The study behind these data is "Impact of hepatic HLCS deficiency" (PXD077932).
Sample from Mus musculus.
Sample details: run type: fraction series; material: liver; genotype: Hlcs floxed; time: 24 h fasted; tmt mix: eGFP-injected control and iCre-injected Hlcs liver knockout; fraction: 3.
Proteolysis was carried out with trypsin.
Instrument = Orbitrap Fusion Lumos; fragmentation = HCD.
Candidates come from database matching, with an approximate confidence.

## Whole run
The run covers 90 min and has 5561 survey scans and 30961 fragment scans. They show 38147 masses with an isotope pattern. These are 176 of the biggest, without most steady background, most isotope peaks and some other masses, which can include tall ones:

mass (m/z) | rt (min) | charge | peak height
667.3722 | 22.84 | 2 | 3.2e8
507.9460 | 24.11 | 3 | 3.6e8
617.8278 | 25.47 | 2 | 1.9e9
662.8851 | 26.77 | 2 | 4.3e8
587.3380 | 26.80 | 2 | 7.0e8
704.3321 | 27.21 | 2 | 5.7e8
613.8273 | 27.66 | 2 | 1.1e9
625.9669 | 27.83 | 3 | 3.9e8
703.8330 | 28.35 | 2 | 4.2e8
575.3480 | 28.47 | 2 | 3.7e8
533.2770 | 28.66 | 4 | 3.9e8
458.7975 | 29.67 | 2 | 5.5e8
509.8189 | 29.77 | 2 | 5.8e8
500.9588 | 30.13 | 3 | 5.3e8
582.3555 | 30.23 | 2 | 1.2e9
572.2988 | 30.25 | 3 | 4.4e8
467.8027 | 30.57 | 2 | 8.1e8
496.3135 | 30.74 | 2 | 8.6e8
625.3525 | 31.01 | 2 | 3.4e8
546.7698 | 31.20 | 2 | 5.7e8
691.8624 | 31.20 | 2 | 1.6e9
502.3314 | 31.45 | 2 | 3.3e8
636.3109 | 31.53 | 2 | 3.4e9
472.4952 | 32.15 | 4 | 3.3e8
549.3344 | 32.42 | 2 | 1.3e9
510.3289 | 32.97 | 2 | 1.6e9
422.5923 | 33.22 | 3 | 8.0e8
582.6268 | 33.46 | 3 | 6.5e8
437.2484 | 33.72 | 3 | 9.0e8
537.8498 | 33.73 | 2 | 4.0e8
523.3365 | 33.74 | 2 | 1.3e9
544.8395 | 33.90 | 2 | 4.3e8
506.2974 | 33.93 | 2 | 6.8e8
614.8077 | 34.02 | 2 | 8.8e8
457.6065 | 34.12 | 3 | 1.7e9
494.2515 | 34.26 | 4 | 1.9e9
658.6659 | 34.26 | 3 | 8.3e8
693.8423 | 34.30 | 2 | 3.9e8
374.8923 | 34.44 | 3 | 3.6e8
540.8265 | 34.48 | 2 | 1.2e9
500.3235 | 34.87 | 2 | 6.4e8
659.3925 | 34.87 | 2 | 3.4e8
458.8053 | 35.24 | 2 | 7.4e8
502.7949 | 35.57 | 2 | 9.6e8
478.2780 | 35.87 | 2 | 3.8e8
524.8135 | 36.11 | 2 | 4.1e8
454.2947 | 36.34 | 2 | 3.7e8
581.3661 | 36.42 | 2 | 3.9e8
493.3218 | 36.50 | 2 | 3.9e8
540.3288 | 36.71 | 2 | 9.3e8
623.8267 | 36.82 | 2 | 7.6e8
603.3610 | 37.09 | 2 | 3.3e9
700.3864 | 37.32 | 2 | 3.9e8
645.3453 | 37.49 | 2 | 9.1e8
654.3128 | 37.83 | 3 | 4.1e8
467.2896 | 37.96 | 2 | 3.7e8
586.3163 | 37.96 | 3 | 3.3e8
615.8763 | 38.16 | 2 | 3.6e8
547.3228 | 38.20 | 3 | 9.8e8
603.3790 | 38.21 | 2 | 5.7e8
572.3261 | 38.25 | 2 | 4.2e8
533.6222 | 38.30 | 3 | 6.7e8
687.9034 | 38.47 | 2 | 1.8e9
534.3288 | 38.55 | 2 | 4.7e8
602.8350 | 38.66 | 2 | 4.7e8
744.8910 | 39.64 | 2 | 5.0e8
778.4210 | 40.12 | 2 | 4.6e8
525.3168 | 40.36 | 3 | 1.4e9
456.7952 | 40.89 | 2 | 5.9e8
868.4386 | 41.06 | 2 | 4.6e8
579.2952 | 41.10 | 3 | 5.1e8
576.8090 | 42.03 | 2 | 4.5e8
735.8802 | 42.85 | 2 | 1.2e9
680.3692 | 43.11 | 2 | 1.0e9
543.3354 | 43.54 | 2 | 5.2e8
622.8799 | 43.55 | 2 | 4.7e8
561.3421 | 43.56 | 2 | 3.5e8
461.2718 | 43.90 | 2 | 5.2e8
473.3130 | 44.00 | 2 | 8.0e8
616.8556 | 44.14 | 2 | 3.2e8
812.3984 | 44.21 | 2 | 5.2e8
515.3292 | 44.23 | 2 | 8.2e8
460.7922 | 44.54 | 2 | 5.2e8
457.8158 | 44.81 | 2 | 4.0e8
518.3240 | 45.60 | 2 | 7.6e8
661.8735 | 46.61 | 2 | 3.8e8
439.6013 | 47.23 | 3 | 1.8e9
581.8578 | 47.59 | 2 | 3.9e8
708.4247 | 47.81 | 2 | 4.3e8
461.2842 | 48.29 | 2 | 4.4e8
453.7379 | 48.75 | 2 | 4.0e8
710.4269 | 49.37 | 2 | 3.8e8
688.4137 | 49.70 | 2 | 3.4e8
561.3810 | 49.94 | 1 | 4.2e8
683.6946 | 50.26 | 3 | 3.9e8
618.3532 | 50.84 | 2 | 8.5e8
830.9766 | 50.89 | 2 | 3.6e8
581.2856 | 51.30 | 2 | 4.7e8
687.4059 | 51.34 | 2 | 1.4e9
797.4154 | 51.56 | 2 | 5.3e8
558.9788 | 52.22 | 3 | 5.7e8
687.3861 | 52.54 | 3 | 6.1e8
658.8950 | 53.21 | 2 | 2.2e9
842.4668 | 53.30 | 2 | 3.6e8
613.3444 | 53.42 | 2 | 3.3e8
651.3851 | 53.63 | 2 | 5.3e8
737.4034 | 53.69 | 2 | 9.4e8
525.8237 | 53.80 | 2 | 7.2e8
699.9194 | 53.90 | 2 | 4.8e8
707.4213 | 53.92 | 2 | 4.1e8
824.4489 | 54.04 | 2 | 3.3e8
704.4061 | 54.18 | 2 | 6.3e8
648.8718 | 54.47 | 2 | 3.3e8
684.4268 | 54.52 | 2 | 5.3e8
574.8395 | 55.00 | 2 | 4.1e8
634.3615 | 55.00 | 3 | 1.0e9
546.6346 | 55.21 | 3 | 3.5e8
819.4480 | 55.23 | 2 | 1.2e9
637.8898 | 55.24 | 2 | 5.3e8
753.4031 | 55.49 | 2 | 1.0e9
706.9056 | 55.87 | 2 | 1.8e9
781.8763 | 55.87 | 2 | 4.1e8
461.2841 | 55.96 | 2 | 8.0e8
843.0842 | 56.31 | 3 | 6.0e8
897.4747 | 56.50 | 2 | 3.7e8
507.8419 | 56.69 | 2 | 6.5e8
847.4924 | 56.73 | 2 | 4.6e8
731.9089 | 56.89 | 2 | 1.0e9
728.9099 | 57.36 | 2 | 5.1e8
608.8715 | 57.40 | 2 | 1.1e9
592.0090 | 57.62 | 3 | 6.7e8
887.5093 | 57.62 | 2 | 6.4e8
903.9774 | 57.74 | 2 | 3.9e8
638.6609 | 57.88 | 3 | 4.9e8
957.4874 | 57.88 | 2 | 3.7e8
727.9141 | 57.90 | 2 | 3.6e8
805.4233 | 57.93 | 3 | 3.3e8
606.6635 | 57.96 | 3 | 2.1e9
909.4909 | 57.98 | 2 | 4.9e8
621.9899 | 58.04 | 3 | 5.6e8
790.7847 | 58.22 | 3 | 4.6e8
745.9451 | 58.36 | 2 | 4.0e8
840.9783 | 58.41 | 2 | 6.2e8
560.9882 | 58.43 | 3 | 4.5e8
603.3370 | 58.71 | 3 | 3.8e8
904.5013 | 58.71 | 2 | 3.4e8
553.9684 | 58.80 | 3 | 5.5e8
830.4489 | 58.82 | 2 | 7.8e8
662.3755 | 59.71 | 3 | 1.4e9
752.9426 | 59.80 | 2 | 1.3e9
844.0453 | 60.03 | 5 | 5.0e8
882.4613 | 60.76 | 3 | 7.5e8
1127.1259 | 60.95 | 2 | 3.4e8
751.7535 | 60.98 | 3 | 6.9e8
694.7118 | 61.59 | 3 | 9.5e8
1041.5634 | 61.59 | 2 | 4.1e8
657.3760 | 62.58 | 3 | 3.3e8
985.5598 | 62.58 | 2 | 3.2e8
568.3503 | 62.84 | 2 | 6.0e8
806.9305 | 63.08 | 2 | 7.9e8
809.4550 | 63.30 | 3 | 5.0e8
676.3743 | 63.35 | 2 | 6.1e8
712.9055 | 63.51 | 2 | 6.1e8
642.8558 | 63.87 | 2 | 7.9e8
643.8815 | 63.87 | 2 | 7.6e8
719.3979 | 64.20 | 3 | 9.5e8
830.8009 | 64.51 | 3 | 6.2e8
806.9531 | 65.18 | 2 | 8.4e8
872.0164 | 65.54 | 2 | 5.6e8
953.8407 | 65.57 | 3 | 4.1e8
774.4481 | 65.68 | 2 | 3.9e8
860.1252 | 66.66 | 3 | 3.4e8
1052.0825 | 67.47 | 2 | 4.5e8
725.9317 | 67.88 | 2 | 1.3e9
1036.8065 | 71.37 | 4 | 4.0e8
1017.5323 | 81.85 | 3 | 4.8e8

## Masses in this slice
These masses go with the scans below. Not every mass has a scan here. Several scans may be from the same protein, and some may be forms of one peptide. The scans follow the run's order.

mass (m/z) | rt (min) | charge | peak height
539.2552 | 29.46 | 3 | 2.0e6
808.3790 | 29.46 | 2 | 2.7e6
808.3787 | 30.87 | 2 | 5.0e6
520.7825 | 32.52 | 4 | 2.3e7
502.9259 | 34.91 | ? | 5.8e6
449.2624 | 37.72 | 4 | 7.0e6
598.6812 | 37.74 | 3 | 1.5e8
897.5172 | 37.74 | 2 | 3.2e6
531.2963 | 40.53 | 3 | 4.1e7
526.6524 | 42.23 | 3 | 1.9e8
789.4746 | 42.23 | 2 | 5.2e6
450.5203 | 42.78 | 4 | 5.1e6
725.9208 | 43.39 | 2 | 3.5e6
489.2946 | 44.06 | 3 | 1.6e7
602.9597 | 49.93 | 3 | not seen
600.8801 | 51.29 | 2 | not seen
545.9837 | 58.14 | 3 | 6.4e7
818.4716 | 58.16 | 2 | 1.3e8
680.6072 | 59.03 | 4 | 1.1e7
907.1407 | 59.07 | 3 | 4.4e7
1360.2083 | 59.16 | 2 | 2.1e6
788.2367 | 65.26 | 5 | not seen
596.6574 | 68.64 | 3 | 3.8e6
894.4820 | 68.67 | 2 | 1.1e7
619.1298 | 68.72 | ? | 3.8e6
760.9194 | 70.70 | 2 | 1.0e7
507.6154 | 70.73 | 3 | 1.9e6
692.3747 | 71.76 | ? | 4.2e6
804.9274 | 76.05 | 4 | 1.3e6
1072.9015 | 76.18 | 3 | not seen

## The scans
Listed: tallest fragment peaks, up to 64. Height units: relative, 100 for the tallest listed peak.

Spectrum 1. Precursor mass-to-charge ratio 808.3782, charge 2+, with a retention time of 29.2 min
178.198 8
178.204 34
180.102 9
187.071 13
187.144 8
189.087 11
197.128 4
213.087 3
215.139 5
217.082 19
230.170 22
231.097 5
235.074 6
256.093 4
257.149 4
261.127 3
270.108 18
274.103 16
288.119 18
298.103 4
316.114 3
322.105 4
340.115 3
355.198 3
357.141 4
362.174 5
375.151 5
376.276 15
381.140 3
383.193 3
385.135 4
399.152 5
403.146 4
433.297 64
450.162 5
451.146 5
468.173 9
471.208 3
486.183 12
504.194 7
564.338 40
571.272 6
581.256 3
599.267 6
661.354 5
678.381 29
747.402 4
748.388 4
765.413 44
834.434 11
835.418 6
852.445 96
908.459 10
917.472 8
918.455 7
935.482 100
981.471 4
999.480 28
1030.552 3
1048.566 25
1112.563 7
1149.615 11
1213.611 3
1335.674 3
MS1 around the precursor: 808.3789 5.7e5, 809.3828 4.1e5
Proposed sequence: SEGETIM[+15.9949]SSNMGK[+229.1629] [99%]
From: Coatomer subunit delta (Arcn1, Q5XJY5)
Peaks accounted for:
- 376.276: y1
- 433.297: y2
- 564.338: y3
- 678.381: y4
- 765.413: y5
- 852.445: y6
- 999.480: y7
- 1112.563: y8
- 1213.611: y9
- 217.082: b2
- 274.103: b3
- 403.146: b4
- 504.194: b5
- 661.354: y4-NH3
- 747.402: y5-H2O
- 748.388: y5-NH3
- 834.434: y6-H2O
- 835.418: y6-NH3
- 935.482: y7-CH4SO
- 981.471: y7-H2O
- 1048.566: y8-CH4SO
- 1149.615: y9-CH4SO
- 1335.674: y11-CH4SO
- 256.093: b3-H2O
- 385.135: b4-H2O
- 486.183: b5-H2O
- 599.267: b6-H2O
- 189.087: a2
- 375.151: a4
- 187.071: internal EG
- 187.144: internal TI-CO
- 197.128: internal TI-H2O
- 213.087: internal ET-H2O
- 215.139: internal TI
- 231.097: internal ET
- 235.074: internal M[+15.9949]S
- 261.127: internal IM[+15.9949]
- 270.108: internal GET-H2O
- 288.119: internal GET
- 298.103: internal EGE-H2O
- 316.114: internal EGE
- 322.105: internal M[+15.9949]SS
- 362.174: internal TIM[+15.9949]
- 230.170: whole tag

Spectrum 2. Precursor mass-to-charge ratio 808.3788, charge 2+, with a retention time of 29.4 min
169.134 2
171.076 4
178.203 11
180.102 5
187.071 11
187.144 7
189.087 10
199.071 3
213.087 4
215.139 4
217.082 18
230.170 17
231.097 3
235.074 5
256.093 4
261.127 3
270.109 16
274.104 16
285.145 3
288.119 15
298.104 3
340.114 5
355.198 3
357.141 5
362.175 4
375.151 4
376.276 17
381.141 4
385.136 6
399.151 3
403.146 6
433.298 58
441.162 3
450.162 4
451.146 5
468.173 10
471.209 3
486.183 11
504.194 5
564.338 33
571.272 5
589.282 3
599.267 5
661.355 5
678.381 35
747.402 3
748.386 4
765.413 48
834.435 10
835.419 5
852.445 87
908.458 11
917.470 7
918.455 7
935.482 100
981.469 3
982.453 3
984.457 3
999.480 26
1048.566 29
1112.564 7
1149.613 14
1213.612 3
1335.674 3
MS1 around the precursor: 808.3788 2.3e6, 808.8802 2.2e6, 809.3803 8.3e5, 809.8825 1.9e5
Same precursor as scan 1 and at about the same time. The peaks in common include scan 1's y2, y3, y4, y5, y6, y7, y8 and y9.
Proposed sequence: SEGETIM[+15.9949]SSNMGK[+229.1629] [99%]
From: Coatomer subunit delta (Arcn1, Q5XJY5)
Peaks accounted for:
- 376.276: y1
- 433.298: y2
- 564.338: y3
- 678.381: y4
- 765.413: y5
- 852.445: y6
- 999.480: y7
- 1112.564: y8
- 1213.612: y9
- 217.082: b2
- 274.104: b3
- 403.146: b4
- 504.194: b5
- 661.355: y4-NH3
- 747.402: y5-H2O
- 748.386: y5-NH3
- 834.435: y6-H2O
- 835.419: y6-NH3
- 935.482: y7-CH4SO
- 981.469: y7-H2O
- 982.453: y7-NH3
- 1048.566: y8-CH4SO
- 1149.613: y9-CH4SO
- 1335.674: y11-CH4SO
- 199.071: b2-H2O
- 256.093: b3-H2O
- 385.136: b4-H2O
- 486.183: b5-H2O
- 599.267: b6-H2O
- 189.087: a2
- 375.151: a4
- 187.071: internal EG
- 187.144: internal TI-CO
- 213.087: internal ET-H2O
- 215.139: internal TI
- 231.097: internal ET
- 235.074: internal M[+15.9949]S
- 261.127: internal IM[+15.9949]
- 270.109: internal GET-H2O
- 288.119: internal GET
- 362.175: internal TIM[+15.9949]
- 230.170: whole tag

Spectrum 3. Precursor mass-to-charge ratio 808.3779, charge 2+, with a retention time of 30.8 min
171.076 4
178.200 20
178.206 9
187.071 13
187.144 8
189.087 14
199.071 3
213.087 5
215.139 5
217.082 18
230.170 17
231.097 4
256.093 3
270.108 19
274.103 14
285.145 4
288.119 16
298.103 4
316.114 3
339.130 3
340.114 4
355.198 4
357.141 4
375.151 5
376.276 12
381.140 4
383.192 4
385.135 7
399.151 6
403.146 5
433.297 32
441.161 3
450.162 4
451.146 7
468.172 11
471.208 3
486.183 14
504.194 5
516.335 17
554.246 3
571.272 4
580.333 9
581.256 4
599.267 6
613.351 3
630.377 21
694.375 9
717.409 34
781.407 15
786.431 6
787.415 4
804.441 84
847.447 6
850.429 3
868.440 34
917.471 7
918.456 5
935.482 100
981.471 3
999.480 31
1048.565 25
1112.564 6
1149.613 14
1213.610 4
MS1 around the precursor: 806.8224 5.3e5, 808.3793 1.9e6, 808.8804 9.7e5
Same precursor as scan 1, but 2 min later. A modification may sit on another residue here, which would move the fragments between the two sites. The peaks in common include that scan's b3, b4, b5, y1, y2, y7, y8 and y9.
Proposed sequence: SEGETIMSSNM[+15.9949]GK[+229.1629] [99%]
From: Coatomer subunit delta (Arcn1, Q5XJY5)
Peaks accounted for:
- 376.276: y1
- 433.297: y2
- 580.333: y3
- 694.375: y4
- 781.407: y5
- 868.440: y6
- 999.480: y7
- 1112.564: y8
- 1213.610: y9
- 217.082: b2
- 274.103: b3
- 403.146: b4
- 504.194: b5
- 516.335: y3-CH4SO
- 630.377: y4-CH4SO
- 717.409: y5-CH4SO
- 804.441: y6-CH4SO
- 850.429: y6-H2O
- 935.482: y7-CH4SO
- 981.471: y7-H2O
- 1048.565: y8-CH4SO
- 1149.613: y9-CH4SO
- 199.071: b2-H2O
- 256.093: b3-H2O
- 385.135: b4-H2O
- 486.183: b5-H2O
- 599.267: b6-H2O
- 189.087: a2
- 375.151: a4
- 270.108: internal GET-H2O
- 288.119: internal GET
- 298.103: internal EGE-H2O
- 316.114: internal EGE
- 230.170: whole tag

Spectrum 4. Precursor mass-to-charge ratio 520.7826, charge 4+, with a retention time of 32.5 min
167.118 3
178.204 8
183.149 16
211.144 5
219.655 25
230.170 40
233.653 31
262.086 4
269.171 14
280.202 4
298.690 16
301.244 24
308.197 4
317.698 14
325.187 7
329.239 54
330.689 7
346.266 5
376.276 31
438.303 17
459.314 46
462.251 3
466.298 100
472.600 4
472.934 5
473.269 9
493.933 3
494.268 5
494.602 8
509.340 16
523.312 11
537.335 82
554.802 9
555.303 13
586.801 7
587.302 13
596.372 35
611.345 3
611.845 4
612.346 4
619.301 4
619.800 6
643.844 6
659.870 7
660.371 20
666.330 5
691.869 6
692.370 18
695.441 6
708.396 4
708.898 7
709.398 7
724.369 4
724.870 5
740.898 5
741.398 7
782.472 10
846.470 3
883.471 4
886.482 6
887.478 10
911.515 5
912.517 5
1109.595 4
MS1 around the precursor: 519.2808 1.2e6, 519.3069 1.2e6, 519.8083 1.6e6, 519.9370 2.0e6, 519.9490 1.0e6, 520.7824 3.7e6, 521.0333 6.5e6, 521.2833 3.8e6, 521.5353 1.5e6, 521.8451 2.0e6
Proposed sequence: [+229.1629]-VHAPPINM[+15.9949]ESVHM[+15.9949]K[+229.1629] [99%]
From: Coatomer subunit delta (Arcn1, Q5XJY5)
Peaks accounted for:
- 376.276: y1
- 523.312: y2
- 660.371: y3
- 330.689: y3²⁺
- 846.470: y5
- 329.239: b1
- 466.298: b2
- 233.653: b2²⁺
- 537.335: b3
- 269.171: b3²⁺
- 317.698: b4²⁺
- 459.314: y2-CH4SO
- 596.372: y3-CH4SO
- 298.690: y3-CH4SO²⁺
- 695.441: y4-CH4SO
- 782.472: y5-CH4SO
- 911.515: y6-CH4SO
- 666.330: y9-H2O²⁺
- 301.244: a1
- 438.303: a2
- 509.340: a3
- 183.149: internal PI-CO
- 211.144: internal PI
- 262.086: internal NM[+15.9949]
- 308.197: internal PPI
- 325.187: internal PIN
- 230.170: whole tag
- 912.517: y6-CH4SO+i

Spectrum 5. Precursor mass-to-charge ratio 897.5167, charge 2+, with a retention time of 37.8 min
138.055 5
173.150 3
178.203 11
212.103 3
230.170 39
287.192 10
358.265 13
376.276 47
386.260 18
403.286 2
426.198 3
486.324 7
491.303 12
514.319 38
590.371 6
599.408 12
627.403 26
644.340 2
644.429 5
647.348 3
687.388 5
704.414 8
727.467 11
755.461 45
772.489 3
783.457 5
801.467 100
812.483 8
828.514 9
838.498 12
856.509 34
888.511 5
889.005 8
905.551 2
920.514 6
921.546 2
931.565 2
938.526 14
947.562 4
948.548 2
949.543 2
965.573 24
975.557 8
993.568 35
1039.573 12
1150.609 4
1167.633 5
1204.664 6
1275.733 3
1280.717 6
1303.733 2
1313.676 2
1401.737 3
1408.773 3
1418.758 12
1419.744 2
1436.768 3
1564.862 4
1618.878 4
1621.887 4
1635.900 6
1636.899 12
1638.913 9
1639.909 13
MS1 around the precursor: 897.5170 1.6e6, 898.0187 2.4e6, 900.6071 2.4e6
Proposed sequence: [+229.1629]-GVQLQTHPNVDK[+229.1629] [99%]
From: Coatomer subunit delta (Arcn1, Q5XJY5)
Peaks accounted for:
- 376.276: y1
- 491.303: y2
- 590.371: y3
- 704.414: y4
- 801.467: y5
- 938.526: y6
- 1039.573: y7
- 1167.633: y8
- 1280.717: y9
- 1408.773: y10
- 287.192: b1
- 386.260: b2
- 514.319: b3
- 627.403: b4
- 755.461: b5
- 856.509: b6
- 993.568: b7
- 1204.664: b9
- 1303.733: b10
- 1418.758: b11
- 687.388: y4-NH3
- 783.457: y5-H2O
- 920.514: y6-H2O
- 1150.609: y8-NH3
- 838.498: b6-H2O
- 975.557: b7-H2O
- 1401.737: b11-NH3
- 358.265: a2
- 486.324: a3
- 599.408: a4
- 727.467: a5
- 828.514: a6
- 965.573: a7
- 1275.733: a10
- 888.511: precursor-H2O²⁺
- 889.005: precursor-NH3²⁺
- 212.103: internal PN
- 426.198: internal PNVD
- 230.170: whole tag

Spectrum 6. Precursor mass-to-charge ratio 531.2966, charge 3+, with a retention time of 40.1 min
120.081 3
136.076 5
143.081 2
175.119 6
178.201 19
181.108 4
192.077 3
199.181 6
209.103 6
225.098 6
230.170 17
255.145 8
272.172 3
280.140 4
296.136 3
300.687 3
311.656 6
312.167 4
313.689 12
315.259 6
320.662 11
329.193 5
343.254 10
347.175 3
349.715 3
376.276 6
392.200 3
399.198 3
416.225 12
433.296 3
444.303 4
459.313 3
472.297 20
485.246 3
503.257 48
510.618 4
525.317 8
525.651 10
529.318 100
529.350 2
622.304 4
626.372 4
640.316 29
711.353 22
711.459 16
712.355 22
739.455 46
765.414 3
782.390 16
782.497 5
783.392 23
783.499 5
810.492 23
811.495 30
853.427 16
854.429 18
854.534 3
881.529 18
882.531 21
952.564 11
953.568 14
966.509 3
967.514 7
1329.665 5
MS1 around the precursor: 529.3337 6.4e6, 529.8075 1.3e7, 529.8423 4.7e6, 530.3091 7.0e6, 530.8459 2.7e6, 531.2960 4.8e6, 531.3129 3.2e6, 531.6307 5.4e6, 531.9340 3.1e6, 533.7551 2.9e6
Proposed sequence: [+229.1629]-LEGPLAAAHSSGPR [99%]
From: Aspartate dehydrogenase domain-containing protein (Aspdh, Q9DCQ2)
Peaks accounted for:
- 175.119: y1
- 272.172: y2
- 329.193: y3
- 416.225: y4
- 503.257: y5
- 640.316: y6
- 320.662: y6²⁺
- 711.353: y7
- 782.390: y8
- 853.427: y9
- 966.509: y10
- 343.254: b1
- 472.297: b2
- 529.318: b3
- 626.372: b4
- 739.455: b5
- 810.492: b6
- 881.529: b7
- 952.564: b8
- 255.145: y2-NH3
- 312.167: y3-NH3
- 399.198: y4-NH3
- 485.246: y5-H2O
- 622.304: y6-H2O
- 311.656: y6-H2O²⁺
- 347.175: y7-H2O²⁺
- 315.259: a1
- 444.303: a2
- 711.459: a5
- 782.497: a6
- 143.081: internal AA
- 181.108: internal AH-CO
- 209.103: internal AH
- 225.098: internal HS
- 280.140: internal AAH
- 296.136: internal AHS
- 230.170: whole tag

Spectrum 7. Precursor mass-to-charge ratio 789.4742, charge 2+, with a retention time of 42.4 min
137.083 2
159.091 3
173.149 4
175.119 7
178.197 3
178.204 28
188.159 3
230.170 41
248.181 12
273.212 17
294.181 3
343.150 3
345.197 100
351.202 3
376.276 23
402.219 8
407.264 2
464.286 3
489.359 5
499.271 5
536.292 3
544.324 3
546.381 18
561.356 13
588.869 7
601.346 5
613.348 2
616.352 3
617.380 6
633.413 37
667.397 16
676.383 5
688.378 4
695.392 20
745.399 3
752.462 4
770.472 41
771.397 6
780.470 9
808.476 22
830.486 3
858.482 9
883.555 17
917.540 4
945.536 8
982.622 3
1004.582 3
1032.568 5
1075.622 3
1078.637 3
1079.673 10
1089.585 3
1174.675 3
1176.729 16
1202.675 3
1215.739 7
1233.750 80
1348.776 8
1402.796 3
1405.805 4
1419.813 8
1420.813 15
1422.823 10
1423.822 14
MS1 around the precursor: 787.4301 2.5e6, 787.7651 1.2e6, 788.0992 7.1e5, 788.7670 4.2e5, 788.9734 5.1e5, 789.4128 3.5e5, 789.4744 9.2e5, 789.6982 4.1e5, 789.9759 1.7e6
Proposed sequence: [+229.1629]-N[+0.9840]GPPVIHSGIK[+229.1629] [99%]
From: Uricase (Uox, P25688)
Peaks accounted for:
- 376.276: y1
- 489.359: y2
- 546.381: y3
- 633.413: y4
- 770.472: y5
- 883.555: y6
- 982.622: y7
- 1079.673: y8
- 1176.729: y9
- 588.869: y9²⁺
- 1233.750: y10
- 617.380: y10²⁺
- 345.197: b1
- 402.219: b2
- 499.271: b3
- 695.392: b5
- 808.476: b6
- 945.536: b7
- 1032.568: b8
- 1089.585: b9
- 1202.675: b10
- 752.462: y5-H2O
- 1215.739: y10-H2O
- 536.292: b9-H2O²⁺
- 667.397: a5
- 917.540: a7
- 1174.675: a10
- 780.470: precursor-H2O²⁺
- 294.181: internal PPV
- 351.202: internal GPPV
- 407.264: internal PPVI
- 544.324: internal PPVIH
- 230.170: whole tag

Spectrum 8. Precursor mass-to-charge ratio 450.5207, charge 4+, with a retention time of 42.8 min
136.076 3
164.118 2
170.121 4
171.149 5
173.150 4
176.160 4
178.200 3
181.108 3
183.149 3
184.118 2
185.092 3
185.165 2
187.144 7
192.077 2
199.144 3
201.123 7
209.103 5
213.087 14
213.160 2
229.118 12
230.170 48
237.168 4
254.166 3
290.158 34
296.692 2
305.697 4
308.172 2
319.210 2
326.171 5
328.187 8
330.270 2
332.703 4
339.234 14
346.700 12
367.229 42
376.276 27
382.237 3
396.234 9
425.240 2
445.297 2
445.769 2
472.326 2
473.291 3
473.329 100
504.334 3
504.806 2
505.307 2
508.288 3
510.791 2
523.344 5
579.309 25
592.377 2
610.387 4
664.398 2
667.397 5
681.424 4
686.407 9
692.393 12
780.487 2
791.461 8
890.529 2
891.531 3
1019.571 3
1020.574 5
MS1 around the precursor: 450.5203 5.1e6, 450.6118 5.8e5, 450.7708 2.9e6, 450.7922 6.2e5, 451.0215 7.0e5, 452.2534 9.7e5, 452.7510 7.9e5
Proposed sequence: [+229.1629]-HPDLVVEVAHPK[+229.1629] [99%]
From: Aspartate dehydrogenase domain-containing protein (Aspdh, Q9DCQ2)
Peaks accounted for:
- 376.276: y1
- 473.329: y2
- 237.168: y2²⁺
- 610.387: y3
- 305.697: y3²⁺
- 681.424: y4
- 780.487: y5
- 504.806: y7²⁺
- 367.229: b1
- 184.118: b1²⁺
- 579.309: b3
- 290.158: b3²⁺
- 692.393: b4
- 346.700: b4²⁺
- 791.461: b5
- 396.234: b5²⁺
- 890.529: b6
- 445.769: b6²⁺
- 1019.571: b7
- 592.377: y3-H2O
- 664.398: y4-NH3
- 332.703: y4-NH3²⁺
- 382.237: y5-NH3²⁺
- 891.531: y6-H2O
- 339.234: a1
- 171.149: internal VV-CO
- 181.108: internal AH-CO
- 185.092: internal PD-CO
- 185.165: internal LV-CO
- 199.144: internal VV
- 201.123: internal DL-CO
- 209.103: internal AH
- 213.087: internal PD
- 213.160: internal LV
- 229.118: internal DL
- 308.172: internal VAH
- 326.171: internal PDL
- 328.187: internal DLV
- 425.240: internal PDLV
- 230.170: whole tag
- 505.307: y7²⁺+i

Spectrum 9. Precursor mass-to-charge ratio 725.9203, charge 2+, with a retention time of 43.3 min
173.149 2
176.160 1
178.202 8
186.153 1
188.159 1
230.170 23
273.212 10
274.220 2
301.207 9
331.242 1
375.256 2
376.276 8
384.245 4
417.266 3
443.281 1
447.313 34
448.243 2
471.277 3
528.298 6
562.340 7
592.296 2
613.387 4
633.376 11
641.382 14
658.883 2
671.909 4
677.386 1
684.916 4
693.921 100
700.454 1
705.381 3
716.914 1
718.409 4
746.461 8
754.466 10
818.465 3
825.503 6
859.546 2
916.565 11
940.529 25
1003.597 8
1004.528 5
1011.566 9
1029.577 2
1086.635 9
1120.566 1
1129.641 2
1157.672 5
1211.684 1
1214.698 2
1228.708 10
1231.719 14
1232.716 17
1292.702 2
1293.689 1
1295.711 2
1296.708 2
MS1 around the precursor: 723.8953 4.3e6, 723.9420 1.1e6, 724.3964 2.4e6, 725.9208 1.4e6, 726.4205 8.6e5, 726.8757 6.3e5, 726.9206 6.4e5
Proposed sequence: [+229.1629]-AM[+15.9949]SGLIADAK[+229.1629] [99%]
From: Proteasome subunit alpha type-5 (Psma5, Q9Z2U1)
Peaks accounted for:
- 376.276: y1
- 447.313: y2
- 562.340: y3
- 633.376: y4
- 746.461: y5
- 859.546: y6
- 916.565: y7
- 1003.597: y8
- 301.207: b1
- 448.243: b2
- 592.296: b4
- 705.381: b5
- 818.465: b6
- 1004.528: b8
- 1086.635: y9-CH4SO
- 384.245: b2-CH4SO
- 471.277: b3-CH4SO
- 528.298: b4-CH4SO
- 641.382: b5-CH4SO
- 754.466: b6-CH4SO
- 825.503: b7-CH4SO
- 940.529: b8-CH4SO
- 1011.566: b9-CH4SO
- 273.212: a1
- 677.386: a5
- 693.921: precursor-CH4SO²⁺
- 716.914: precursor-H2O²⁺
- 230.170: whole tag

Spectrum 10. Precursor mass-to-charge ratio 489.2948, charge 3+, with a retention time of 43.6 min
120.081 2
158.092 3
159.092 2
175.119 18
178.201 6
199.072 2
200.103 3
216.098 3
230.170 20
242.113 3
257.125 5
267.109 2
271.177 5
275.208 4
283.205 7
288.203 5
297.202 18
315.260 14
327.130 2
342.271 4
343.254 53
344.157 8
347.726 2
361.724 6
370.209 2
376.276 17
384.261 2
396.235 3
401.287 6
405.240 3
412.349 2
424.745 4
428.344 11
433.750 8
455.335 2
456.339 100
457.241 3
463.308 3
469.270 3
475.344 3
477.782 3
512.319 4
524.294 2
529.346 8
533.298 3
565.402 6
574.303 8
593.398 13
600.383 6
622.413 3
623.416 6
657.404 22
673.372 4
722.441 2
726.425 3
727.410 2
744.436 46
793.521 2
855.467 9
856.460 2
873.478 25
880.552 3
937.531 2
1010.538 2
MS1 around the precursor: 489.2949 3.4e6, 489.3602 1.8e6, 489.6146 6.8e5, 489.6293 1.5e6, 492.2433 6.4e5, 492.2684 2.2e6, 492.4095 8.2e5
Proposed sequence: [+229.1629]-IIHESGAQILR [99%]
From: Aspartate dehydrogenase domain-containing protein (Aspdh, Q9DCQ2)
Peaks accounted for:
- 175.119: y1
- 288.203: y2
- 401.287: y3
- 529.346: y4
- 600.383: y5
- 657.404: y6
- 744.436: y7
- 873.478: y8
- 1010.538: y9
- 343.254: b1
- 456.339: b2
- 593.398: b3
- 297.202: b3²⁺
- 722.441: b4
- 361.724: b4²⁺
- 405.240: b5²⁺
- 433.750: b6²⁺
- 937.531: b7
- 469.270: b7²⁺
- 533.298: b8²⁺
- 158.092: y1-NH3
- 271.177: y2-NH3
- 384.261: y3-NH3
- 512.319: y4-NH3
- 726.425: y7-H2O
- 727.410: y7-NH3
- 855.467: y8-H2O
- 856.460: y8-NH3
- 396.235: b5-H2O²⁺
- 424.745: b6-H2O²⁺
- 524.294: b8-H2O²⁺
- 315.260: a1
- 428.344: a2
- 565.402: a3
- 200.103: internal AQ
- 216.098: internal SGA
- 257.125: internal GAQ
- 267.109: internal HE
- 344.157: internal SGAQ
- 370.209: internal GAQI
- 230.170: whole tag

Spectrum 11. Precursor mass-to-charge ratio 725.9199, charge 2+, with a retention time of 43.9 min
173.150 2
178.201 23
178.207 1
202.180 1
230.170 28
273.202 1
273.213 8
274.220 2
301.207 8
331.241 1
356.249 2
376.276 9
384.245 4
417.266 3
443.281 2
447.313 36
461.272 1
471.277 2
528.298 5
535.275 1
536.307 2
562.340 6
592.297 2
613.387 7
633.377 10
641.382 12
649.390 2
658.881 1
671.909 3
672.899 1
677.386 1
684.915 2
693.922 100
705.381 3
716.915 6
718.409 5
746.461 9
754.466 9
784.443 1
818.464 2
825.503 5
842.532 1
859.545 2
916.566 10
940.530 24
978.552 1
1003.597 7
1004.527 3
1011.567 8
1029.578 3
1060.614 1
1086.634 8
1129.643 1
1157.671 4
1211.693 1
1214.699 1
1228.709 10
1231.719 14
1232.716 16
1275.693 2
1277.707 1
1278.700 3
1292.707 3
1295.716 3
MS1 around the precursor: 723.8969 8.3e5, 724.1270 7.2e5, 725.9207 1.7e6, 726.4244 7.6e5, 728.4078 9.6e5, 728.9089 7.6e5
The same precursor as scan 9. Shared peaks include that scan's y1, y2, y3, y4, y5, y6, y7 and y8.
Proposed sequence: [+229.1629]-AM[+15.9949]SGLIADAK[+229.1629] [99%]
From: Proteasome subunit alpha type-5 (Psma5, Q9Z2U1)
Peaks accounted for:
- 376.276: y1
- 447.313: y2
- 562.340: y3
- 633.377: y4
- 746.461: y5
- 859.545: y6
- 916.566: y7
- 1003.597: y8
- 301.207: b1
- 535.275: b3
- 592.297: b4
- 705.381: b5
- 818.464: b6
- 1004.527: b8
- 1086.634: y9-CH4SO
- 384.245: b2-CH4SO
- 471.277: b3-CH4SO
- 528.298: b4-CH4SO
- 641.382: b5-CH4SO
- 754.466: b6-CH4SO
- 825.503: b7-CH4SO
- 940.530: b8-CH4SO
- 1011.567: b9-CH4SO
- 273.213: a1
- 677.386: a5
- 693.922: precursor-CH4SO²⁺
- 716.915: precursor-H2O²⁺
- 230.170: whole tag

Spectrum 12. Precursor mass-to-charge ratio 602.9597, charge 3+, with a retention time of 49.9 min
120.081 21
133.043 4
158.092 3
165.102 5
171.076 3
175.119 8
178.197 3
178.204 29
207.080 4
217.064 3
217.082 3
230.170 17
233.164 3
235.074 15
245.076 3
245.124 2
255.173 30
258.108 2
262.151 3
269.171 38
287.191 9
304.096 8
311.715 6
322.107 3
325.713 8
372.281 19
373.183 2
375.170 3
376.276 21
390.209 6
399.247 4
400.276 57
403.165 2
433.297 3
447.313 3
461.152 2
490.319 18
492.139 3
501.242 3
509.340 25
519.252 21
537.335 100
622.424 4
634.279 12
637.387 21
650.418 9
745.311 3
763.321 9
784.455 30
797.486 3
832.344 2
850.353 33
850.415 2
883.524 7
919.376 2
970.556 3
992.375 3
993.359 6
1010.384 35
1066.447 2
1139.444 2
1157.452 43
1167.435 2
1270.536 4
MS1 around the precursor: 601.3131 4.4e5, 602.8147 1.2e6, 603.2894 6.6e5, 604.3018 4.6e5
Proposed sequence: [+229.1629]-GLHIFC[+57.0215]SEDEQSR [99%]
From: Growth factor receptor-bound protein 7 (Grb7, Q03160)
Peaks accounted for:
- 175.119: y1
- 262.151: y2
- 390.209: y3
- 519.252: y4
- 634.279: y5
- 763.321: y6
- 850.353: y7
- 1010.384: y8
- 1157.452: y9
- 1270.536: y10
- 287.191: b1
- 400.276: b2
- 537.335: b3
- 269.171: b3²⁺
- 650.418: b4
- 325.713: b4²⁺
- 797.486: b5
- 399.247: b5²⁺
- 158.092: y1-NH3
- 245.124: y2-NH3
- 373.183: y3-NH3
- 501.242: y4-H2O
- 745.311: y6-H2O
- 832.344: y7-H2O
- 992.375: y8-H2O
- 993.359: y8-NH3
- 1139.444: y9-H2O
- 372.281: a2
- 509.340: a3
- 622.424: a4
- 217.082: internal SE
- 245.076: internal ED
- 258.108: internal EQ
- 461.152: internal SEDE
- 492.139: internal C[+57.0215]SED
- 120.081: Imm-F
- 133.043: Imm-C(cam)
- 230.170: whole tag

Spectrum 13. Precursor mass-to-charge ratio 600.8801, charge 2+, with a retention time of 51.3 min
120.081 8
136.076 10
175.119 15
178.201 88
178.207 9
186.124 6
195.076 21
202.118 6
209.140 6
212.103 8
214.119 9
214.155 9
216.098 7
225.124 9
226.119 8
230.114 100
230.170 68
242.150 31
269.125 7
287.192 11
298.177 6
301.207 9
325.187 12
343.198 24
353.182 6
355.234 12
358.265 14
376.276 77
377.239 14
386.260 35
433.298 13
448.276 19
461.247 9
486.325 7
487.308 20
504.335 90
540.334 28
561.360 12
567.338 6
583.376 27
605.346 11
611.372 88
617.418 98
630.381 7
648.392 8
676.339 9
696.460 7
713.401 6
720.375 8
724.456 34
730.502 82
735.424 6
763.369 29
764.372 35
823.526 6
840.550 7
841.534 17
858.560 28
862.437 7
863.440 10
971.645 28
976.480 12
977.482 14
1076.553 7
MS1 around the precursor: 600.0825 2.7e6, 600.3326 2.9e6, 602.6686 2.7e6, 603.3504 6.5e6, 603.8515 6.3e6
Proposed sequence: TQLQLLQK[+229.1629] [99%]
From: Golgin subfamily A member 3 (Golga3, P55937)
Peaks accounted for:
- 376.276: y1
- 504.335: y2
- 617.418: y3
- 730.502: y4
- 858.560: y5
- 971.645: y6
- 486.325: y6²⁺
- 230.114: b2
- 343.198: b3
- 358.265: y1-H2O
- 487.308: y2-NH3
- 841.534: y5-NH3
- 212.103: b2-H2O
- 325.187: b3-H2O
- 202.118: a2
- 214.155: internal QL-CO
- 242.150: internal QL
- 355.234: internal LQL
- 230.170: whole tag

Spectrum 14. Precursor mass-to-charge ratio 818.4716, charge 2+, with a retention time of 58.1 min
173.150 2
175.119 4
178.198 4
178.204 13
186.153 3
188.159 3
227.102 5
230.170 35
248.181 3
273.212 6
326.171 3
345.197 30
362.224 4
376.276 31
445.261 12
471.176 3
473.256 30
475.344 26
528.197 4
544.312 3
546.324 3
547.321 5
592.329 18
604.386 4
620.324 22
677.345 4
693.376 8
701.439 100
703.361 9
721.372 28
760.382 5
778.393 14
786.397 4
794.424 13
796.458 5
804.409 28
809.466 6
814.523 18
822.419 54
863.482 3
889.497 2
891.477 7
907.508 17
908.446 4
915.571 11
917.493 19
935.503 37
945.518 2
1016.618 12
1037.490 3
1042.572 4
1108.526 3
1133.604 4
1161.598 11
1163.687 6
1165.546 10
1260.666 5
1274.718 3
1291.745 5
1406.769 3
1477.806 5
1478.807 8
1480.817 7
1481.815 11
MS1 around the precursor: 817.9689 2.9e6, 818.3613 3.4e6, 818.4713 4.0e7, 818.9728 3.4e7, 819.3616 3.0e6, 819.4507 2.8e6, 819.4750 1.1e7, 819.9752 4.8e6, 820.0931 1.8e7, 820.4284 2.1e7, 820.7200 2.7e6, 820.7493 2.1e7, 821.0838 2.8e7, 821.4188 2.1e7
Proposed sequence: [+229.1629]-DQFTTLPEVK[+229.1629] [99%]
From: Uricase (Uox, P25688)
Peaks accounted for:
- 376.276: y1
- 475.344: y2
- 604.386: y3
- 701.439: y4
- 814.523: y5
- 915.571: y6
- 1016.618: y7
- 1163.687: y8
- 1291.745: y9
- 345.197: b1
- 473.256: b2
- 620.324: b3
- 721.372: b4
- 822.419: b5
- 935.503: b6
- 1161.598: b8
- 1260.666: b9
- 1274.718: y9-NH3
- 703.361: b4-H2O
- 804.409: b5-H2O
- 917.493: b6-H2O
- 445.261: a2
- 592.329: a3
- 693.376: a4
- 794.424: a5
- 907.508: a6
- 1133.604: a8
- 809.466: precursor-H2O²⁺
- 227.102: internal PE
- 326.171: internal PEV
- 230.170: whole tag

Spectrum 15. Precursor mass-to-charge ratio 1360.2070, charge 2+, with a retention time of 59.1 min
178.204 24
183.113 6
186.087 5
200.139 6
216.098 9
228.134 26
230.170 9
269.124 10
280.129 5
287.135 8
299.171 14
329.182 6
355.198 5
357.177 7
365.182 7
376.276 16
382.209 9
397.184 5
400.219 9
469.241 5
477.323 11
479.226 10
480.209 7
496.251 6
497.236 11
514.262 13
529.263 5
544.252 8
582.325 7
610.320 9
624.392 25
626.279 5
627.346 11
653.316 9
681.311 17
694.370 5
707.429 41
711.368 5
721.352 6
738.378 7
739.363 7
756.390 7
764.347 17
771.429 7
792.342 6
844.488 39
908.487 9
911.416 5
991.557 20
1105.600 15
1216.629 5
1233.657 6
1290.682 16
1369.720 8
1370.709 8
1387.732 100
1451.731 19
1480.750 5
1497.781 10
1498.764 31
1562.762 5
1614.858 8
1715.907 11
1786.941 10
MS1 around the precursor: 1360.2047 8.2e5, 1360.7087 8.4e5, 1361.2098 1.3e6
Proposed sequence: LNATNIELATVQPGQNFHM[+15.9949]FTK[+229.1629] [99%]
From: Proteasome subunit alpha type-5 (Psma5, Q9Z2U1)
Peaks accounted for:
- 376.276: y1
- 477.323: y2
- 624.392: y3
- 771.429: y4
- 908.487: y5
- 1451.731: y10
- 228.134: b2
- 299.171: b3
- 400.219: b4
- 514.262: b5
- 627.346: b6
- 756.390: b7
- 707.429: y4-CH4SO
- 844.488: y5-CH4SO
- 991.557: y6-CH4SO
- 1105.600: y7-CH4SO
- 1233.657: y8-CH4SO
- 1290.682: y9-CH4SO
- 1387.732: y10-CH4SO
- 1562.762: y11-NH3
- 1614.858: y12-CH4SO
- 1715.907: y13-CH4SO
- 1786.941: y14-CH4SO
- 382.209: b4-H2O
- 496.251: b5-H2O
- 497.236: b5-NH3
- 610.320: b6-NH3
- 738.378: b7-H2O
- 739.363: b7-NH3
- 200.139: a2
- 269.124: internal NAT-H2O
- 287.135: internal NAT
- 329.182: internal TNI
- 357.177: internal NIE
- 397.184: internal PGQN
- 544.252: internal PGQNF
- 681.311: internal PGQNFH
- 230.170: whole tag

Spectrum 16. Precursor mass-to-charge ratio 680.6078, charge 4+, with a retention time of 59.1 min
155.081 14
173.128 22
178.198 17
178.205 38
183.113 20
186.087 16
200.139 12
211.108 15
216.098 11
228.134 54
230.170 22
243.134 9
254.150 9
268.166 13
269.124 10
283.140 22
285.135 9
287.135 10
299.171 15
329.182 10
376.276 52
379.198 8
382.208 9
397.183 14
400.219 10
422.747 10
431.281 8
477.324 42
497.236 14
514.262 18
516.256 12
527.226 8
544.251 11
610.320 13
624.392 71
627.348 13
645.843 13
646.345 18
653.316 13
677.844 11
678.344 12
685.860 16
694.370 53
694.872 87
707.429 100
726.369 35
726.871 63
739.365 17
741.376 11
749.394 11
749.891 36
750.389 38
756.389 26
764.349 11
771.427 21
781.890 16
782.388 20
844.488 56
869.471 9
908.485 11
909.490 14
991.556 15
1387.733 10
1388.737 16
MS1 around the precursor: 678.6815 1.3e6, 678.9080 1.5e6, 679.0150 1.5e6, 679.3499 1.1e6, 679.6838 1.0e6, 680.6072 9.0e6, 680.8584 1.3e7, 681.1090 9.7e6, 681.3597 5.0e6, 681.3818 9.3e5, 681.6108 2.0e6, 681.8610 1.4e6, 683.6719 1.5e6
Same neutral mass as scan 15, at another charge and at about the same time. The peaks in common include scan 15's b5, b6, b7, y1, y2, y3, y4 and y5.
Proposed sequence: LNATNIELATVQPGQNFHM[+15.9949]FTK[+229.1629] [99%]
From: Proteasome subunit alpha type-5 (Psma5, Q9Z2U1)
Peaks accounted for:
- 376.276: y1
- 477.324: y2
- 624.392: y3
- 771.427: y4
- 908.485: y5
- 677.844: y9²⁺
- 726.369: y10²⁺
- 228.134: b2
- 299.171: b3
- 400.219: b4
- 514.262: b5
- 627.348: b6
- 756.389: b7
- 869.471: b8
- 707.429: y4-CH4SO
- 844.488: y5-CH4SO
- 991.556: y6-CH4SO
- 645.843: y9-CH4SO²⁺
- 1387.733: y10-CH4SO
- 694.370: y10-CH4SO²⁺
- 781.890: y11-NH3²⁺
- 211.108: b2-NH3
- 382.208: b4-H2O
- 497.236: b5-NH3
- 610.320: b6-NH3
- 739.365: b7-NH3
- 200.139: a2
- 269.124: internal NAT-H2O
- 283.140: internal QPG
- 287.135: internal NAT
- 329.182: internal TNI
- 397.183: internal PGQN
- 544.251: internal PGQNF
- 230.170: whole tag
- 646.345: y9-CH4SO²⁺+i
- 678.344: y9²⁺+i
- 694.872: y10-CH4SO²⁺+i
- 782.388: y11-NH3²⁺+i
- 1388.737: y10-CH4SO+i

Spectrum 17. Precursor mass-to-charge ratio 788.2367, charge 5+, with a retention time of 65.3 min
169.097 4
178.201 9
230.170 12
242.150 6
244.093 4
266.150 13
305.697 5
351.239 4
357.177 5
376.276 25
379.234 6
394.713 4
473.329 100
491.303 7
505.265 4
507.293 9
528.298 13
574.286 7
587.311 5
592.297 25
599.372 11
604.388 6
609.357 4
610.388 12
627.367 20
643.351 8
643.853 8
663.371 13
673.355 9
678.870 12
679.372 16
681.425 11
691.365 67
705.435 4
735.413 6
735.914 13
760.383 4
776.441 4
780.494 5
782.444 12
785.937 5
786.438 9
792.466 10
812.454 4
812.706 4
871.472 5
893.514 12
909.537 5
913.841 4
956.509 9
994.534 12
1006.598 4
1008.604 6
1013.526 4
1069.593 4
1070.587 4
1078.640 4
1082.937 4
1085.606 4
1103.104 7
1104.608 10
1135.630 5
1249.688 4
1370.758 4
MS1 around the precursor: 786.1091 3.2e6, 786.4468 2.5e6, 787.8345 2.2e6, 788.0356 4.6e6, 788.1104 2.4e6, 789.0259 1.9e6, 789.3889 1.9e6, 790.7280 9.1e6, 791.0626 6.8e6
Proposed sequence: [+229.1629]-M[+15.9949]AGSVPPALQLQDLTALEERHPDLVVEVAHPK[+229.1629] at M+2 [90%]
From: Aspartate dehydrogenase domain-containing protein (Aspdh, Q9DCQ2)
Peaks accounted for:
- 376.276: y1
- 473.329: y2
- 610.388: y3
- 305.697: y3²⁺
- 681.425: y4
- 780.494: y5
- 909.537: y6
- 1008.604: y7
- 505.265: b3
- 592.297: b4
- 691.365: b5
- 956.509: b8
- 1069.593: b9
- 776.441: y12-H2O²⁺
- 528.298: b4-CH4SO
- 574.286: b4-H2O
- 627.367: b5-CH4SO
- 673.355: b5-H2O
- 663.371: a5
- 169.097: internal PA
- 242.150: internal LQ
- 244.093: internal QD
- 266.150: internal PPA
- 357.177: internal LQD
- 379.234: internal PPAL
- 507.293: internal PPALQ
- 230.170: whole tag
- 1070.587: b9+i

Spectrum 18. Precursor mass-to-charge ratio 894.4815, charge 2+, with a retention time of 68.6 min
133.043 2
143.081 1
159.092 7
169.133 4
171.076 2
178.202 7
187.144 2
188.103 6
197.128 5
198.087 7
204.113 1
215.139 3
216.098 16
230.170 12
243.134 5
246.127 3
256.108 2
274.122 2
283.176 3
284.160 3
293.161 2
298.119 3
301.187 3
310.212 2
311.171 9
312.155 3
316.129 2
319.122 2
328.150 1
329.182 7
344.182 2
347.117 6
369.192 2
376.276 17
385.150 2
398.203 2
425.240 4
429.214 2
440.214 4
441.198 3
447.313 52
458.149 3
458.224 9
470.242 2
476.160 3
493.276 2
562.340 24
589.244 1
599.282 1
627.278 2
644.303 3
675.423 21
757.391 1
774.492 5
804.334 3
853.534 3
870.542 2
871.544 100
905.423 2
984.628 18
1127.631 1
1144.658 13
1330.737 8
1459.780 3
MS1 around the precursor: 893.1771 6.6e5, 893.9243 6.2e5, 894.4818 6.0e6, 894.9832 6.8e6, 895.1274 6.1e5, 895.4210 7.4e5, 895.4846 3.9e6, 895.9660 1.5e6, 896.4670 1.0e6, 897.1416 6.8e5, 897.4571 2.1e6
Proposed sequence: NTLEWC[+57.0215]LPVIDAK[+229.1629] [99%]
From: Coatomer subunit delta (Arcn1, Q5XJY5)
Peaks accounted for:
- 376.276: y1
- 447.313: y2
- 562.340: y3
- 675.423: y4
- 774.492: y5
- 871.544: y6
- 984.628: y7
- 1144.658: y8
- 1330.737: y9
- 1459.780: y10
- 216.098: b2
- 329.182: b3
- 458.224: b4
- 644.303: b5
- 804.334: b6
- 853.534: y6-H2O
- 1127.631: y8-NH3
- 198.087: b2-H2O
- 311.171: b3-H2O
- 312.155: b3-NH3
- 440.214: b4-H2O
- 441.198: b4-NH3
- 627.278: b5-NH3
- 188.103: a2
- 301.187: a3
- 169.133: internal PV-CO
- 187.144: internal TL-CO
- 197.128: internal PV
- 215.139: internal TL
- 243.134: internal LE
- 246.127: internal C[+57.0215]L-CO
- 274.122: internal C[+57.0215]L
- 298.119: internal EW-H2O
- 310.212: internal LPV
- 316.129: internal EW
- 319.122: internal WC[+57.0215]-CO
- 344.182: internal TLE
- 347.117: internal WC[+57.0215]
- 425.240: internal PVID
- 429.214: internal LEW
- 458.149: internal EWC[+57.0215]-H2O
- 470.242: internal C[+57.0215]LPV
- 476.160: internal EWC[+57.0215]
- 589.244: internal LEWC[+57.0215]
- 133.043: Imm-C(cam)
- 159.092: Imm-W
- 230.170: whole tag

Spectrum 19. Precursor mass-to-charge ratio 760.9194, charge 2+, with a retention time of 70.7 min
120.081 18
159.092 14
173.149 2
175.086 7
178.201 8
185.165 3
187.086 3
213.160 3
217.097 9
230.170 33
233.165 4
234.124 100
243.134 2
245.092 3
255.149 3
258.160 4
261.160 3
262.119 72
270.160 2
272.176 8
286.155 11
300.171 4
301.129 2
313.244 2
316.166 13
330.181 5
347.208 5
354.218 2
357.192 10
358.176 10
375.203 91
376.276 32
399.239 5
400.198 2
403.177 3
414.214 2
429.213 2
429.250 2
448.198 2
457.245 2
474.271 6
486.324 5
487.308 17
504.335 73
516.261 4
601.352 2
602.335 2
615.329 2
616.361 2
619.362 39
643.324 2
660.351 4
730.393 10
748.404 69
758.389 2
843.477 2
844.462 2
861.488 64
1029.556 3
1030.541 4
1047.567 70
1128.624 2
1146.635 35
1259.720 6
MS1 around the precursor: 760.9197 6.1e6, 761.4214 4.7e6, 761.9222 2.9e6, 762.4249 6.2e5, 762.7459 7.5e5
Proposed sequence: NFIVWLEDQK[+229.1629] [99%]
From: RNA transcription, translation and transport factor protein (RTRAF, Q9CQE8)
Peaks accounted for:
- 376.276: y1
- 504.335: y2
- 619.362: y3
- 748.404: y4
- 861.488: y5
- 1047.567: y6
- 1146.635: y7
- 1259.720: y8
- 262.119: b2
- 375.203: b3
- 474.271: b4
- 660.351: b5
- 486.324: y2-H2O
- 487.308: y2-NH3
- 601.352: y3-H2O
- 602.335: y3-NH3
- 730.393: y4-H2O
- 843.477: y5-H2O
- 844.462: y5-NH3
- 1029.556: y6-H2O
- 1030.541: y6-NH3
- 1128.624: y7-H2O
- 245.092: b2-NH3
- 357.192: b3-H2O
- 358.176: b3-NH3
- 457.245: b4-NH3
- 643.324: b5-NH3
- 234.124: a2
- 347.208: a3
- 185.165: internal IV-CO
- 213.160: internal IV
- 233.165: internal FI-CO
- 243.134: internal LE
- 258.160: internal VW-CO
- 261.160: internal FI
- 272.176: internal WL-CO
- 286.155: internal VW
- 300.171: internal WL
- 399.239: internal IVW
- 429.213: internal WLE
- 120.081: Imm-F
- 159.092: Imm-W
- 230.170: whole tag

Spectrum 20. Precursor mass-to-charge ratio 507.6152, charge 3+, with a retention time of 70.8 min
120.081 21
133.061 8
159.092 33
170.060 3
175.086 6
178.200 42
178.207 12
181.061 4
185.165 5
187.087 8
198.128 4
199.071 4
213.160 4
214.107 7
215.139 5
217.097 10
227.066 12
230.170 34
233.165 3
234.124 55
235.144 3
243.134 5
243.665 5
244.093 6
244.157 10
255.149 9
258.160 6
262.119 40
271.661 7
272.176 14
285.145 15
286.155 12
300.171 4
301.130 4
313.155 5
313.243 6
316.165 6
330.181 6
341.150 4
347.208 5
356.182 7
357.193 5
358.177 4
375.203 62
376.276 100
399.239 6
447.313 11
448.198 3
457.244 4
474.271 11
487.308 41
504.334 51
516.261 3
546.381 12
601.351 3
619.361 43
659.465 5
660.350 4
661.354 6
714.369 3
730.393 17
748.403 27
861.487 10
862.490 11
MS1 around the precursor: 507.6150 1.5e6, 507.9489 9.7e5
The same neutral mass as scan 19, at another charge and at about the same time. Shared peaks include scan 19's b3, b4, b5, y1, y2, y3, y4 and y5.
Proposed sequence: NFIVWLEDQK[+229.1629] [99%]
From: RNA transcription, translation and transport factor protein (RTRAF, Q9CQE8)
Peaks accounted for:
- 376.276: y1
- 504.334: y2
- 619.361: y3
- 748.403: y4
- 861.487: y5
- 262.119: b2
- 375.203: b3
- 474.271: b4
- 660.350: b5
- 487.308: y2-NH3
- 244.157: y2-NH3²⁺
- 601.351: y3-H2O
- 730.393: y4-H2O
- 357.193: b3-H2O
- 358.177: b3-NH3
- 457.244: b4-NH3
- 234.124: a2
- 347.208: a3
- 185.165: internal IV-CO
- 213.160: internal IV
- 215.139: internal LE-CO
- 243.134: internal LE
- 244.093: internal DQ
- 258.160: internal VW-CO
- 272.176: internal WL-CO
- 286.155: internal VW
- 300.171: internal WL
- 399.239: internal IVW
- 120.081: Imm-F
- 159.092: Imm-W
- 230.170: whole tag

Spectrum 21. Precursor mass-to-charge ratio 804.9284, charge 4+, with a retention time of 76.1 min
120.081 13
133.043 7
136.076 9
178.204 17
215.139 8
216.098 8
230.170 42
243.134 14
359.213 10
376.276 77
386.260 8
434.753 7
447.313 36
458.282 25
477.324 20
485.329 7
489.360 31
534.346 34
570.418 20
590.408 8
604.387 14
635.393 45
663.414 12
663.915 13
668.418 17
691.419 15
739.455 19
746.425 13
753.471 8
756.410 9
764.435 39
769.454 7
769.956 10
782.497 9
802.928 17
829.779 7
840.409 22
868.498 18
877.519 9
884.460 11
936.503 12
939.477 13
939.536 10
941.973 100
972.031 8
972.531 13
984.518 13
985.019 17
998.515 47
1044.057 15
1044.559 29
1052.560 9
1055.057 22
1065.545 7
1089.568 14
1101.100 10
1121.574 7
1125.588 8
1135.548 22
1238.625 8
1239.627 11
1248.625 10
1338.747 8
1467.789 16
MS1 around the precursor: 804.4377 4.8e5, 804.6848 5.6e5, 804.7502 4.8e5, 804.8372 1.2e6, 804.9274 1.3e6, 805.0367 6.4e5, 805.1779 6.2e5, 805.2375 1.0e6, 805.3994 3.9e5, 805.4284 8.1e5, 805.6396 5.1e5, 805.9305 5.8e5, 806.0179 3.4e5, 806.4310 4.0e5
Proposed sequence: [+229.1629]-EVPLAEAQSLAEHYDILC[+57.0215]AIETSAK[+229.1629] [99%]
From: Ras-related protein Rab-43 (Rab43, Q8CG50)
Peaks accounted for:
- 376.276: y1
- 447.313: y2
- 534.346: y3
- 635.393: y4
- 764.435: y5
- 877.519: y6
- 1239.627: y20²⁺
- 359.213: b1
- 458.282: b2
- 668.418: b4
- 739.455: b5
- 868.498: b6
- 939.536: b7
- 1338.747: b11
- 1467.789: b12
- 802.928: b13²⁺
- 884.460: b14²⁺
- 941.973: b15²⁺
- 998.515: b16²⁺
- 1055.057: b17²⁺
- 746.425: y5-H2O
- 215.139: internal IE-CO
- 216.098: internal QS
- 243.134: internal IE
- 133.043: Imm-C(cam)
- 136.076: Imm-Y
- 230.170: whole tag

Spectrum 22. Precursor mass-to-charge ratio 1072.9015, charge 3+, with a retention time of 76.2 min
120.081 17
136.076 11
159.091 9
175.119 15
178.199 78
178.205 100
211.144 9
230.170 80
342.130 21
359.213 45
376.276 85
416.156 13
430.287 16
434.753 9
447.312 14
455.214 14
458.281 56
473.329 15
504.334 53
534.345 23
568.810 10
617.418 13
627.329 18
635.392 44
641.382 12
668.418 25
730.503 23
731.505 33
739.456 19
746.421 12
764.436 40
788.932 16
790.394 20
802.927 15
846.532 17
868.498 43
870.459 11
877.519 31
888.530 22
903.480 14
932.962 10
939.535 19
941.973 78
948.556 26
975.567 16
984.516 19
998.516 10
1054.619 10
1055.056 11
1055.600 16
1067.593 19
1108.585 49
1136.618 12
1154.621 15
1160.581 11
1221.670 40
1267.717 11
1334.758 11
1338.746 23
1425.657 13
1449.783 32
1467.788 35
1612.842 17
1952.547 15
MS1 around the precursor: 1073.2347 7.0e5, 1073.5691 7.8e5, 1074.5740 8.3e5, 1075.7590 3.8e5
Same neutral mass as scan 21, at another charge and at about the same time. Shared peaks include that scan's b16²⁺, b17²⁺, y1, y2, y3, y4, y5 and y6.
Proposed sequence: [+229.1629]-EVPLAEAQSLAEHYDILC[+57.0215]AIETSAK[+229.1629] [99%]
From: Ras-related protein Rab-43 (Rab43, Q8CG50)
Peaks accounted for:
- 376.276: y1
- 447.312: y2
- 534.345: y3
- 635.392: y4
- 764.436: y5
- 877.519: y6
- 948.556: y7
- 1108.585: y8
- 1221.670: y9
- 1334.758: y10
- 1449.783: y11
- 1612.842: y12
- 359.213: b1
- 458.281: b2
- 668.418: b4
- 739.456: b5
- 868.498: b6
- 939.535: b7
- 1067.593: b8
- 1154.621: b9
- 1267.717: b10
- 1338.746: b11
- 1467.788: b12
- 802.927: b13²⁺
- 941.973: b15²⁺
- 998.516: b16²⁺
- 1055.056: b17²⁺
- 746.421: y5-H2O
- 1136.618: b9-H2O
- 932.962: b15-H2O²⁺
- 430.287: a2
- 211.144: internal PL
- 416.156: internal HYD
- 136.076: Imm-Y
- 230.170: whole tag

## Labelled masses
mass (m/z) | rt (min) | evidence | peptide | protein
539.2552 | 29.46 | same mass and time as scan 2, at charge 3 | SEGETIM[+15.9949]SSNMGK[+229.1629] | Arcn1
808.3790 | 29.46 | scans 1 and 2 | SEGETIM[+15.9949]SSNMGK[+229.1629] | Arcn1
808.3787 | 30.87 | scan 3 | SEGETIMSSNM[+15.9949]GK[+229.1629] | Arcn1
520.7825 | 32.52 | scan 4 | [+229.1629]-VHAPPINM[+15.9949]ESVHM[+15.9949]K[+229.1629] | Arcn1
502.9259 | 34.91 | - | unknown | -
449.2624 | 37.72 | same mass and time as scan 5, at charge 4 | [+229.1629]-GVQLQTHPNVDK[+229.1629] | Arcn1
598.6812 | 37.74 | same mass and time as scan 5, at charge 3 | [+229.1629]-GVQLQTHPNVDK[+229.1629] | Arcn1
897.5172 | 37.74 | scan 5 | [+229.1629]-GVQLQTHPNVDK[+229.1629] | Arcn1
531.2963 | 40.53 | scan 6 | [+229.1629]-LEGPLAAAHSSGPR | Aspdh
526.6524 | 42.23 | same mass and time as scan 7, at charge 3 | [+229.1629]-N[+0.9840]GPPVIHSGIK[+229.1629] | Uox
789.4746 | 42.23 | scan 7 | [+229.1629]-N[+0.9840]GPPVIHSGIK[+229.1629] | Uox
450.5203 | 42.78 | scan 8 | [+229.1629]-HPDLVVEVAHPK[+229.1629] | Aspdh
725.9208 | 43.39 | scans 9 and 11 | [+229.1629]-AM[+15.9949]SGLIADAK[+229.1629] | Psma5
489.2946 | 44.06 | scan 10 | [+229.1629]-IIHESGAQILR | Aspdh
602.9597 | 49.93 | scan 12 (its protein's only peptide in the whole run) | [+229.1629]-GLHIFC[+57.0215]SEDEQSR | Grb7 (rests on one peptide)
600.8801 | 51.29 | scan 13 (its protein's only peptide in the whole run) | TQLQLLQK[+229.1629] | Golga3 (rests on one peptide)
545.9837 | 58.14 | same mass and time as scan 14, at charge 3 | [+229.1629]-DQFTTLPEVK[+229.1629] | Uox
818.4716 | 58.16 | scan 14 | [+229.1629]-DQFTTLPEVK[+229.1629] | Uox
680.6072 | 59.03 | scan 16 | LNATNIELATVQPGQNFHM[+15.9949]FTK[+229.1629] | Psma5
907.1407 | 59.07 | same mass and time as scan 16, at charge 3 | LNATNIELATVQPGQNFHM[+15.9949]FTK[+229.1629] | Psma5
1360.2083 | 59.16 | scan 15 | LNATNIELATVQPGQNFHM[+15.9949]FTK[+229.1629] | Psma5
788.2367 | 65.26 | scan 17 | [+229.1629]-M[+15.9949]AGSVPPALQLQDLTALEERHPDLVVEVAHPK[+229.1629] at M+2 | Aspdh
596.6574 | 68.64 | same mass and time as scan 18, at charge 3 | NTLEWC[+57.0215]LPVIDAK[+229.1629] | Arcn1
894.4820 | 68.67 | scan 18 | NTLEWC[+57.0215]LPVIDAK[+229.1629] | Arcn1
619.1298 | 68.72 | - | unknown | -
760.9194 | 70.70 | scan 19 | NFIVWLEDQK[+229.1629] | RTRAF
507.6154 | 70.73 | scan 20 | NFIVWLEDQK[+229.1629] | RTRAF
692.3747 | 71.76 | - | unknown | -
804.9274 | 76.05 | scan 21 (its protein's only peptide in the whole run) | [+229.1629]-EVPLAEAQSLAEHYDILC[+57.0215]AIETSAK[+229.1629] | Rab43 (rests on one peptide)
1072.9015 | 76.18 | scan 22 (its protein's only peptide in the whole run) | [+229.1629]-EVPLAEAQSLAEHYDILC[+57.0215]AIETSAK[+229.1629] | Rab43 (rests on one peptide)

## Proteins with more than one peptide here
- Scans 1, 2, 3, 4, 5 and 18: 4 peptides of Coatomer subunit delta (Arcn1, Q5XJY5). These scans cover residues 244-256, 264-277, 324-335 and 436-448 of its 511 residues.
- Scans 6, 8, 10 and 17: 4 peptides of Aspartate dehydrogenase domain-containing protein (Aspdh, Q9DCQ2). These scans cover residues 51-93 and 163-176 of its 287 residues.
- Scans 7 and 14: 2 peptides of Uricase (Uox, P25688). These scans cover residues 148-158 and 176-185 of its 303 residues.
- Scans 9, 11, 15 and 16: 2 peptides of Proteasome subunit alpha type-5 (Psma5, Q9Z2U1). These scans cover residues 77-86 and 210-231 of its 241 residues.